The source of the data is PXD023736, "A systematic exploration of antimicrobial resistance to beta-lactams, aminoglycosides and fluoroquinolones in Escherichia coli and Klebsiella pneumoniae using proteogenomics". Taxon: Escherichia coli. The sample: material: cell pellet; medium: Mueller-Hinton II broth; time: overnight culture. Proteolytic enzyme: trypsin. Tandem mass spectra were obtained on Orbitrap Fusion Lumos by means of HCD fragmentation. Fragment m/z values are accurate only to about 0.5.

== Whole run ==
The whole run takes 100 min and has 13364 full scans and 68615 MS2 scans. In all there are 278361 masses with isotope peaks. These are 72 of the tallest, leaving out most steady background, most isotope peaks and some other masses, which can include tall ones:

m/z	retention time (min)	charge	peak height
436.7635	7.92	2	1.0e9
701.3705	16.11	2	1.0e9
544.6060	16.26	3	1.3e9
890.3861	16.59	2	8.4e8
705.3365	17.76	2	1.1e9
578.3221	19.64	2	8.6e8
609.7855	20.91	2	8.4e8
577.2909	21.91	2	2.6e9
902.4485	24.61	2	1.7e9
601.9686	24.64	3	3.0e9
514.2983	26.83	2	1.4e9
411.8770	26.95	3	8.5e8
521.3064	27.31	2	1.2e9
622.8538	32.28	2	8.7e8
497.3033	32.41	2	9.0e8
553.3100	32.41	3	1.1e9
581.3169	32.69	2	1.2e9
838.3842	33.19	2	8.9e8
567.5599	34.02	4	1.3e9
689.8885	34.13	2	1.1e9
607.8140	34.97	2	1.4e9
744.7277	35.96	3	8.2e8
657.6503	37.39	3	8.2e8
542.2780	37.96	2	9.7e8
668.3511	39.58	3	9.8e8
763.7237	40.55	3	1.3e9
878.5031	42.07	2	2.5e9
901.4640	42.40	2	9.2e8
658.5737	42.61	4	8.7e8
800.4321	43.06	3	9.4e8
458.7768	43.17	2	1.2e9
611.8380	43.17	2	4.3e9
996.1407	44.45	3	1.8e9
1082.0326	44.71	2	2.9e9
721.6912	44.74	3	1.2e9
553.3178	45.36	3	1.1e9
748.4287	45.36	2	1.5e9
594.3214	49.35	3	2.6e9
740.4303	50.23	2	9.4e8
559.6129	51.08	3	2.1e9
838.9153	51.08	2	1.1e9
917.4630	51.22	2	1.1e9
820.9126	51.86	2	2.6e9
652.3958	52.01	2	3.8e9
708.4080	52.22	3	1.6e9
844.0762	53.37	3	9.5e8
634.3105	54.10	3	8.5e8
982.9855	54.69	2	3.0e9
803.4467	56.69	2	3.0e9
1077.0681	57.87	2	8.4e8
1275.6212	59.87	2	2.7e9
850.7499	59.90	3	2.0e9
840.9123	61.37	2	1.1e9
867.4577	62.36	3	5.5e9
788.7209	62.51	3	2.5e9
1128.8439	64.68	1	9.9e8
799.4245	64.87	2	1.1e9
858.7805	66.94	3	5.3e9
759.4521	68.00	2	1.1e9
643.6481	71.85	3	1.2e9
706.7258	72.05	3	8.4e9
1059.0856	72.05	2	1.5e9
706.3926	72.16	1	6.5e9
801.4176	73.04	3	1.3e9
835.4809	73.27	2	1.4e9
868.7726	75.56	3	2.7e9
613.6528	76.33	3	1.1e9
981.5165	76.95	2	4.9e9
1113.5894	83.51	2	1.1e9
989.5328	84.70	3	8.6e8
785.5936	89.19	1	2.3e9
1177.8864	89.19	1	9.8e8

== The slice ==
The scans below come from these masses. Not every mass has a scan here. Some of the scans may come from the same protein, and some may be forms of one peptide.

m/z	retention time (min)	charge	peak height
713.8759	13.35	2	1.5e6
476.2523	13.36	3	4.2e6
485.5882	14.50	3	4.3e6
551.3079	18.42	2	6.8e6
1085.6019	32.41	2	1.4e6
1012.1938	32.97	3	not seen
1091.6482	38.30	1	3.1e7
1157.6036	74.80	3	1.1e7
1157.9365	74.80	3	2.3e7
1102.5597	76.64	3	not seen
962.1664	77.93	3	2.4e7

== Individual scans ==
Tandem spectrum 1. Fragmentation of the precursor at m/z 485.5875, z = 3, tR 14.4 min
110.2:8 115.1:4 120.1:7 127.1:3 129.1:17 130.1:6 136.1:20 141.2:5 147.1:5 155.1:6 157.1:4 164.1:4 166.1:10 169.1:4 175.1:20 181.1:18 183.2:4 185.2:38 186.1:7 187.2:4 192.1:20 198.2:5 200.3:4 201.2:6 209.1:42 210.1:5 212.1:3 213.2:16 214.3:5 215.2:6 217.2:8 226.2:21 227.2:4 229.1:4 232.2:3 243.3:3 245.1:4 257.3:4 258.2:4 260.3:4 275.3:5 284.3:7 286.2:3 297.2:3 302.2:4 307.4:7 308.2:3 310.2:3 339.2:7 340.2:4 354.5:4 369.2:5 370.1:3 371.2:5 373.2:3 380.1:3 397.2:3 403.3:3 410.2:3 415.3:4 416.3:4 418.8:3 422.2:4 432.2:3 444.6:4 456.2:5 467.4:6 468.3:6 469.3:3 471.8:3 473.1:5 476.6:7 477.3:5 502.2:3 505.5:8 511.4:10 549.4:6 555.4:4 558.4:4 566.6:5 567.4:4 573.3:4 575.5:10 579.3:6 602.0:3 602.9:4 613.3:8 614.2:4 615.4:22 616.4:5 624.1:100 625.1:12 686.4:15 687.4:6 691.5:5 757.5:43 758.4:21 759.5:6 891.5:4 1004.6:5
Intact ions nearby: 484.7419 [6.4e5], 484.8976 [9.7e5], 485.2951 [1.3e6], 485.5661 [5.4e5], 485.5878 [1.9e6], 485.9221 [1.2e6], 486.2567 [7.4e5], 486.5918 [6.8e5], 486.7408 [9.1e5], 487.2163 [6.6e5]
Best hit: AHPQLAEEFTRR [confident, 99%]
Marked peaks: 175.1 (y1), 166.1 (y2++), 432.2 (y3), 579.3 (y4), 511.4 (y8++), 575.5 (y9++), 624.1 (y10++), 209.1 (b2), 181.1 (a2), 110.2 (immonium H), 120.1 (immonium F)

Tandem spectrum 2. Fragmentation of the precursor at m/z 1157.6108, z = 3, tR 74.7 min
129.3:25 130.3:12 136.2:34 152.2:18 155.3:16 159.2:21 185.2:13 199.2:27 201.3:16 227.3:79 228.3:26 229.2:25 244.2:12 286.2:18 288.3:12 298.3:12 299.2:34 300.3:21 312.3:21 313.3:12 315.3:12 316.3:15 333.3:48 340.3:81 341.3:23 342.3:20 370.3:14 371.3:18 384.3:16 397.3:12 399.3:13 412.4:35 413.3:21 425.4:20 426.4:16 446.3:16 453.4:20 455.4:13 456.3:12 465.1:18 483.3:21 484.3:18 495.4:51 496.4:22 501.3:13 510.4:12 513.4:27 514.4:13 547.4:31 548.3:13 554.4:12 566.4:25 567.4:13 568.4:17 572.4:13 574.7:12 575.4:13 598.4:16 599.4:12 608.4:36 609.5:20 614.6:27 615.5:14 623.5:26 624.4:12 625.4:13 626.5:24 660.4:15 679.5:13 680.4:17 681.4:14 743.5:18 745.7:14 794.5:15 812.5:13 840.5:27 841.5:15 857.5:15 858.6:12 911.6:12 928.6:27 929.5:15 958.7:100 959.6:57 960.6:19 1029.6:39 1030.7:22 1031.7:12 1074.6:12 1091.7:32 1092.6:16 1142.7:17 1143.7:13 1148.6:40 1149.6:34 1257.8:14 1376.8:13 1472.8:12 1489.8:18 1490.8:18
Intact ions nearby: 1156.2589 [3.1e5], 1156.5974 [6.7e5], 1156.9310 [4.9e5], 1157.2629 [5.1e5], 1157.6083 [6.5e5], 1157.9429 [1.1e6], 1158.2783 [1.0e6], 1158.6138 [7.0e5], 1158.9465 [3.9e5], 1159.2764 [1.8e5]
Best hit: KASQNTLNAYGPMLPELLGGSADLAPSNLTIWK [confident, 99%]
Marked peaks: 333.3 (y2), 446.3 (y3), 547.4 (y4), 660.4 (y5), 958.7 (y8), 1029.6 (y9), 1142.7 (y10), 1257.8 (y11), 1472.8 (y14), 743.5 (b7), 857.5 (b8), 928.6 (b9), 465.1 (b9++), 1091.7 (b10), 1148.6 (b11), 623.5 (b12++), 1376.8 (b13), 1489.8 (b14), 745.7 (b14++), 840.5 (b8-NH3), 911.6 (b9-NH3), 501.3 (a5), 136.2 (immonium Y), 159.2 (immonium W), 548.3 (y4 13C), 841.5 (b8-NH3 13C), 929.5 (b9 13C), 959.6 (y8 13C), 1030.7 (y9 13C), 1092.6 (b10 13C), 1143.7 (y10 13C), 1149.6 (b11 13C), 1490.8 (b14 13C)

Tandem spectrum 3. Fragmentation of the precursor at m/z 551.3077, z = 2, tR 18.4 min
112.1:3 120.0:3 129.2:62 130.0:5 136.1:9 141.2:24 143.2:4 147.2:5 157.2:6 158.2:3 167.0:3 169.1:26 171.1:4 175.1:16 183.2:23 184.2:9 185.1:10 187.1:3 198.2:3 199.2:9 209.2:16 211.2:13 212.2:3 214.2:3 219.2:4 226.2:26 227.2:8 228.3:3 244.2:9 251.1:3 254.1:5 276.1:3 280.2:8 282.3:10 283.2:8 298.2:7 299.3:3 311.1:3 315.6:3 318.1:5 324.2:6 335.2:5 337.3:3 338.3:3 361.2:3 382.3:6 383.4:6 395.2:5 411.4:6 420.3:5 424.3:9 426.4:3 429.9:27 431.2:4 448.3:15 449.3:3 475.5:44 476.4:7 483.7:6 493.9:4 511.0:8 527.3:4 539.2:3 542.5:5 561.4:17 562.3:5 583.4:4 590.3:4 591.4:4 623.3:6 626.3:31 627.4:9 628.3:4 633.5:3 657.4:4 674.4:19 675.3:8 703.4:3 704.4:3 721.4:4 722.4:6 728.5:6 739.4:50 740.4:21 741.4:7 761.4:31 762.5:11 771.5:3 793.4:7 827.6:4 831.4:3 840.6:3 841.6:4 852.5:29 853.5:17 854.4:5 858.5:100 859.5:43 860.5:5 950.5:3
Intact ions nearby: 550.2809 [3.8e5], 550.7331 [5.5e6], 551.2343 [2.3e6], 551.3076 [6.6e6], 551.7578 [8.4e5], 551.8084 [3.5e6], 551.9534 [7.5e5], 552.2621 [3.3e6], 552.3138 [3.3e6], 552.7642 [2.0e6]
Best hit: DKPSLIIC[+57.0215]R [confident, 99%]
Marked peaks: 175.1 (y1), 335.2 (y2), 448.3 (y3), 561.4 (y4), 674.4 (y5), 761.4 (y6), 858.5 (y7), 429.9 (y7++), 244.2 (b2), 157.2 (y1-H2O), 657.4 (y5-NH3), 840.6 (y7-H2O), 226.2 (b2-H2O), 324.2 (b3-NH3), 449.3 (y3 13C), 562.3 (y4 13C), 675.3 (y5 13C), 762.5 (y6 13C), 859.5 (y7 13C)

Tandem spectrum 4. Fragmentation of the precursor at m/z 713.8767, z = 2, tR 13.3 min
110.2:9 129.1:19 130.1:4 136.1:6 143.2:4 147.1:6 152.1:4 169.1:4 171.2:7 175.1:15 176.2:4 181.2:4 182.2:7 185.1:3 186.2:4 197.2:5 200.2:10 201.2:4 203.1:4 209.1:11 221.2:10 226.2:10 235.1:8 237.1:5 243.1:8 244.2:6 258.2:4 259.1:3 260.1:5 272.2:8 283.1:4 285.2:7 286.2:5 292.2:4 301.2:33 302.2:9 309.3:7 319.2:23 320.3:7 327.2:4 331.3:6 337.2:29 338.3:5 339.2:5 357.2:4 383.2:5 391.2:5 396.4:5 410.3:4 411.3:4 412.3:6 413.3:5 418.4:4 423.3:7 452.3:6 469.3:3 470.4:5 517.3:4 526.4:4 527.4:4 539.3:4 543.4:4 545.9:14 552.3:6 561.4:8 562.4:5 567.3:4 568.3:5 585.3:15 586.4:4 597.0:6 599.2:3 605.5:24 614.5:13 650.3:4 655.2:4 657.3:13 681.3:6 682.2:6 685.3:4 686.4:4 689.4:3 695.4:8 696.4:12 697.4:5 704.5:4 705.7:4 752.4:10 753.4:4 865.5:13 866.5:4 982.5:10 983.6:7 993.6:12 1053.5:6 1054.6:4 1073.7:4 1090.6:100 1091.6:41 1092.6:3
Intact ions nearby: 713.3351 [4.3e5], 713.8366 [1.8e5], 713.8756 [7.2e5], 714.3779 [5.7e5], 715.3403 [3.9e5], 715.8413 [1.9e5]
Best hit: KAHPQLAEEFTR [confident, 99%]
Marked peaks: 175.1 (y1), 423.3 (y3), 552.3 (y4), 681.3 (y5), 752.4 (y6), 865.5 (y7), 993.6 (y8), 1090.6 (y9), 545.9 (y9++), 614.5 (y10++), 200.2 (b2), 337.2 (b3), 562.4 (b5), 258.2 (y2-H2O), 605.5 (y10-H2O++), 182.2 (b2-H2O), 319.2 (b3-H2O), 657.3 (b6-H2O), 309.3 (a3), 110.2 (immonium H), 753.4 (y6 13C), 866.5 (y7 13C), 1091.6 (y9 13C)

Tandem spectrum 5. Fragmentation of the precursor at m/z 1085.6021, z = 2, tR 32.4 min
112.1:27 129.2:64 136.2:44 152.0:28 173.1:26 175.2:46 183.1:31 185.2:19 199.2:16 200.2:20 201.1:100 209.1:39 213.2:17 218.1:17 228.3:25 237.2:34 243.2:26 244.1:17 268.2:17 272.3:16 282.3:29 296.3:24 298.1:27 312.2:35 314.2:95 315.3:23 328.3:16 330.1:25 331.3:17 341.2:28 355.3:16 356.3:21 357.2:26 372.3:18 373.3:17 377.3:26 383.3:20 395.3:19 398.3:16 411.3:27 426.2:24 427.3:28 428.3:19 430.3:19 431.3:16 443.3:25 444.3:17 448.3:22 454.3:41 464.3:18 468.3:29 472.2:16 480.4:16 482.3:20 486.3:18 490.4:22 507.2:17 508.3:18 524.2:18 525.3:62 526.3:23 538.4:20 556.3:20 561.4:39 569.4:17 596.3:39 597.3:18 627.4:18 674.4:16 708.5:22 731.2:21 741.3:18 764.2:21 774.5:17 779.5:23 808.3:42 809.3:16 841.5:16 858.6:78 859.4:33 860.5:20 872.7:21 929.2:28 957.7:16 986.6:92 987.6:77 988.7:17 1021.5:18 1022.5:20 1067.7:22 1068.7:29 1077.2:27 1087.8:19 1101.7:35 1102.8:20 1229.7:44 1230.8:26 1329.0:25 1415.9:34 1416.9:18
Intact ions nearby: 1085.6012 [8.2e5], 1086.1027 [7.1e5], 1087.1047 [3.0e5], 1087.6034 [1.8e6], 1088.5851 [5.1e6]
Compared with scan 3, this peptide measures about 1068.59 Da heavier. The peaks in common include scan 3's y1, y3, y4, y5 and y7.
Best hit: EAILEAQSVKDKPSLIIC[+57.0215]R [confident, 99%]
Marked peaks: 175.2 (y1), 448.3 (y3), 561.4 (y4), 674.4 (y5), 858.6 (y7), 986.6 (y8), 1101.7 (y9), 1229.7 (y10), 1415.9 (y12), 708.5 (y12++), 808.3 (y14++), 872.7 (y15++), 929.2 (y16++), 201.1 (b2), 314.2 (b3), 427.3 (b4), 556.3 (b5), 627.4 (b6), 841.5 (y7-NH3), 183.1 (b2-H2O), 296.3 (b3-H2O), 538.4 (b5-H2O), 173.1 (a2), 859.4 (y7 13C), 1102.8 (y9 13C), 1230.8 (y10 13C), 1416.9 (y12 13C)

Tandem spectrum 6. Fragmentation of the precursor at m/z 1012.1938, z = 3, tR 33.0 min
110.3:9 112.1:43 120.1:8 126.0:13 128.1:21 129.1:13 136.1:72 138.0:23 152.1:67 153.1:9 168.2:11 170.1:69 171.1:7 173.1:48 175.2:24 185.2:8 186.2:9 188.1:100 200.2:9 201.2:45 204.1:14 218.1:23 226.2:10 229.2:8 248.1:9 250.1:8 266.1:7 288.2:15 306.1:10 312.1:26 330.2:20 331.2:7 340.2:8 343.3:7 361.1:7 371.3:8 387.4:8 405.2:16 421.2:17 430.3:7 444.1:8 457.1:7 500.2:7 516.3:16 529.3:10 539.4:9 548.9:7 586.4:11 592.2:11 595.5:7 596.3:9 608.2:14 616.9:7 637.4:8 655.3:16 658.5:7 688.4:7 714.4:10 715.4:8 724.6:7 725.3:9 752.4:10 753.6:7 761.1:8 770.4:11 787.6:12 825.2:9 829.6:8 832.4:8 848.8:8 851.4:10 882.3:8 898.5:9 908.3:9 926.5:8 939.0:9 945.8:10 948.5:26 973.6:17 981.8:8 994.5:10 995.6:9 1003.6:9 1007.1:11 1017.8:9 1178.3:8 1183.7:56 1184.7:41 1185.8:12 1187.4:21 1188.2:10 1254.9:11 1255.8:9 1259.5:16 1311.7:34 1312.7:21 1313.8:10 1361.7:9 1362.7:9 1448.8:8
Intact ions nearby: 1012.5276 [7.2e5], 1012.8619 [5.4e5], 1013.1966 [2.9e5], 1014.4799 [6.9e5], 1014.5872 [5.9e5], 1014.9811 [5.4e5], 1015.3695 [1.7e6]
Best hit: TVIGFGSPNKAGKEEAHGAPLGEEEVALAR [confident, 99%]
Marked peaks: 175.2 (y1), 430.3 (y4), 529.3 (y5), 658.5 (y6), 787.6 (y7), 973.6 (y9), 1183.7 (y11), 1254.9 (y12), 1311.7 (y13), 1448.8 (y14), 825.2 (y16++), 655.3 (y19+++), 1017.8 (y20++), 1187.4 (y23++), 1259.5 (y25++), 201.2 (b2), 371.3 (b4), 926.5 (b19++), 229.2 (y2-NH3), 898.5 (y8-H2O), 1178.3 (y23-H2O++), 173.1 (a2), 343.3 (a4), 120.1 (immonium F), 1184.7 (y11 13C), 1255.8 (y12 13C), 1312.7 (y13 13C)

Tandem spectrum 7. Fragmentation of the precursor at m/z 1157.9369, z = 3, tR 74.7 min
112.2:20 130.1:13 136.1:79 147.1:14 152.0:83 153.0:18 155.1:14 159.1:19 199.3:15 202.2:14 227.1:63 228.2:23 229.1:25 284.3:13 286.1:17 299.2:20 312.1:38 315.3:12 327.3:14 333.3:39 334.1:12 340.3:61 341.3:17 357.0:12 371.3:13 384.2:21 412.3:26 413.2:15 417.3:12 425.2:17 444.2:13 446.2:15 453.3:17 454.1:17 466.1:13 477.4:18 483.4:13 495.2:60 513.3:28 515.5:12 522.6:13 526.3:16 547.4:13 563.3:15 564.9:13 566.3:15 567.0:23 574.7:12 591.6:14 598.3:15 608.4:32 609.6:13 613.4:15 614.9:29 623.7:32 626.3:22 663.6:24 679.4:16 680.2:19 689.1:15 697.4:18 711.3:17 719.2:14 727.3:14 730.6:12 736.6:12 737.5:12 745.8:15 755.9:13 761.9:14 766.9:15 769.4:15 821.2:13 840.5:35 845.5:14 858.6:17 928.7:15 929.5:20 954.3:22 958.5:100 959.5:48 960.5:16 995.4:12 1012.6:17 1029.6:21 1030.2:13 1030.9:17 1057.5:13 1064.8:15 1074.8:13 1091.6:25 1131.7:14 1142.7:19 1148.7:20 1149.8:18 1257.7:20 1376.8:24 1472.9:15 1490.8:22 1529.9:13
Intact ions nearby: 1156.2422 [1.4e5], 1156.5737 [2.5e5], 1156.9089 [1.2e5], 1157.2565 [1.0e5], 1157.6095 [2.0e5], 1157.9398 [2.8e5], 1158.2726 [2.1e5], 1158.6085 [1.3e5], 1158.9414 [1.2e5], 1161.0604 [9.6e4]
Best hit: KASQNTLNAYGPMLPELLGGSADLAPSNLTIWK isolated at M+1 [tentative, 60%]; or KASQN[+0.9840]TLNAYGPMLPELLGGSADLAPSNLTIWK [doubtful, 10%]
Marked peaks, taking the likeliest candidate: 147.1 (y1), 333.3 (y2), 446.2 (y3), 547.4 (y4), 958.5 (y8), 1029.6 (y9), 515.5 (y9++), 1142.7 (y10), 1257.7 (y11), 1472.9 (y14), 1529.9 (y15), 928.7 (b9), 1091.6 (b10), 1148.7 (b11), 623.7 (b12++), 1376.8 (b13), 689.1 (b13++), 858.6 (b16++), 130.1 (y1-NH3), 1012.6 (y9-NH3), 613.4 (b6-NH3), 840.5 (b8-NH3), 1131.7 (b11-NH3), 136.1 (immonium Y), 159.1 (immonium W), 959.5 (y8 13C), 1149.8 (b11 13C)

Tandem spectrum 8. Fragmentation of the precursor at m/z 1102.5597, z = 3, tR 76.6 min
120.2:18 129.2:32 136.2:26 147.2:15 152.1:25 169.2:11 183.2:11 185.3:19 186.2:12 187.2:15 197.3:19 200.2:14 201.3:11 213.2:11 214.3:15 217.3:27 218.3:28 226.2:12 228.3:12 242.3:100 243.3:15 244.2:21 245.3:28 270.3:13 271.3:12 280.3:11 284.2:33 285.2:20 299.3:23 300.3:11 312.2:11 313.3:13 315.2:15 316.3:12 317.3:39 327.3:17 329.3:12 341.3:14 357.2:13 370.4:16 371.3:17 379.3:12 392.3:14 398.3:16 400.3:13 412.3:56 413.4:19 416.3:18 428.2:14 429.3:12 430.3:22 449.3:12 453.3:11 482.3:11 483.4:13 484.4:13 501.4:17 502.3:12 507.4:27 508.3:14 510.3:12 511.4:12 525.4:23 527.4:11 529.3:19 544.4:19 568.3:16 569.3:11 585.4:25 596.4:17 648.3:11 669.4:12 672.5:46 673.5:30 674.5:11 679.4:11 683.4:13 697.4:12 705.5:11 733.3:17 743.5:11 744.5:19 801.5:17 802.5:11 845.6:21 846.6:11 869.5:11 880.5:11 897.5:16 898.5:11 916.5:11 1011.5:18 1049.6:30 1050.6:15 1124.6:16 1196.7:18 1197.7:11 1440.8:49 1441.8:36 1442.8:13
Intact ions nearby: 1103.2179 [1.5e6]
Best hit: GAIVGMTGYGESAPADKLFPFFGFTAENIVAK [confident, 99%]
Marked peaks: 147.2 (y1), 218.3 (y2), 317.3 (y3), 430.3 (y4), 544.4 (y5), 673.5 (y6), 744.5 (y7), 845.6 (y8), 1049.6 (y10), 525.4 (y10++), 1196.7 (y11), 1440.8 (y13), 242.3 (b3), 341.3 (b4), 398.3 (b5), 529.3 (b6), 200.2 (y2-H2O), 299.3 (y3-H2O), 412.3 (y4-H2O), 527.4 (y5-NH3), 511.4 (b6-H2O), 669.4 (b8-H2O), 214.3 (a3), 313.3 (a4), 501.4 (a6), 129.2 (b2 or y1-H2O), 672.5 (y18+++ or y12++), 120.2 (immonium F), 136.2 (immonium Y), 674.5 (y6 13C), 846.6 (y8 13C), 1050.6 (y10 13C), 1197.7 (y11 13C), 1441.8 (y13 13C)

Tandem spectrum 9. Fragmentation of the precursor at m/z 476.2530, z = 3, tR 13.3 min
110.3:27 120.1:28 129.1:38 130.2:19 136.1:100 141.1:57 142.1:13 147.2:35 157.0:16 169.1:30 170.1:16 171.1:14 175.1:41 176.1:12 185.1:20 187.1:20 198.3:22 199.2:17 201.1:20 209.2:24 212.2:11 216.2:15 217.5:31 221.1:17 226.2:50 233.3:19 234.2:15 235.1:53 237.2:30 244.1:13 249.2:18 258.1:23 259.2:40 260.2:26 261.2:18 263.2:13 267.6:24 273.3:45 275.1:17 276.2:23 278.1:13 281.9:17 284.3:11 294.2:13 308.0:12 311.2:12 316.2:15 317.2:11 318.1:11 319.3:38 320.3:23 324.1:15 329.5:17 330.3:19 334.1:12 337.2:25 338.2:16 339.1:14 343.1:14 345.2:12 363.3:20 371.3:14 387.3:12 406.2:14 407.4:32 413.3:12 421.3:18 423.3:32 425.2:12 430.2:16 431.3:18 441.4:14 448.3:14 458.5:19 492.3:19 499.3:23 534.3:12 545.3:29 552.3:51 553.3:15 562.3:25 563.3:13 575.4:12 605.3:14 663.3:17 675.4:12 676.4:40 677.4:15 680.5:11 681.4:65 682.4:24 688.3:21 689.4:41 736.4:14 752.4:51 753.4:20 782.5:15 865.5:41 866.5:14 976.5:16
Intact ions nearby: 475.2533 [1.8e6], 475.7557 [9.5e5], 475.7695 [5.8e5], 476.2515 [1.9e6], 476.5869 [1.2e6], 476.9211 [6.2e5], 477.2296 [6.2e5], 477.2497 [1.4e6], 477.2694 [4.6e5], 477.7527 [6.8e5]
Same neutral mass as scan 4, in a different charge state and at about the same time. The peaks in common include scan 4's b3, b5, y1, y3, y4, y5, y6 and y7.
Best hit: KAHPQLAEEFTR [confident, 99%]
Marked peaks: 175.1 (y1), 276.2 (y2), 423.3 (y3), 552.3 (y4), 681.4 (y5), 752.4 (y6), 865.5 (y7), 337.2 (b3), 169.1 (b3++), 562.3 (b5), 281.9 (b5++), 675.4 (b6), 226.2 (b6+++), 259.2 (y2-NH3), 319.3 (b3-H2O), 545.3 (b5-NH3), 534.3 (y4-H2O or a5), 110.3 (immonium H), 120.1 (immonium F), 553.3 (y4 13C), 563.3 (b5 13C), 682.4 (y5 13C), 753.4 (y6 13C), 866.5 (y7 13C)

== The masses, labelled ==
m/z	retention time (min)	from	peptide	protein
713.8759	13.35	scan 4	KAHPQLAEEFTR	tktB
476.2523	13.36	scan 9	KAHPQLAEEFTR	tktB
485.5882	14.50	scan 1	AHPQLAEEFTRR	tktB
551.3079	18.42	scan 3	DKPSLIIC[+57.0215]R	tktB
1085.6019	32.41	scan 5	EAILEAQSVKDKPSLIIC[+57.0215]R	tktB
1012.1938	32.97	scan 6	TVIGFGSPNKAGKEEAHGAPLGEEEVALAR	tktB
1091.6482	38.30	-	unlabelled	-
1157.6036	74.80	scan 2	KASQNTLNAYGPMLPELLGGSADLAPSNLTIWK	tktB
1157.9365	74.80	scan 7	KASQNTLNAYGPMLPELLGGSADLAPSNLTIWK isolated at M+1 (uncertain)	tktB, if the peptide is right
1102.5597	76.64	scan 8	GAIVGMTGYGESAPADKLFPFFGFTAENIVAK	tktB
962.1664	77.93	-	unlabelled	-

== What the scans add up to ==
- Scans 1, 2, 3, 4, 5, 6, 8 and 9: 7 peptides of Transketolase 2 (tktB, P33570). These scans cover residues 225-273, 315-327, 358-390 and 626-657 of its 667 residues. Scan 7 may belong here too.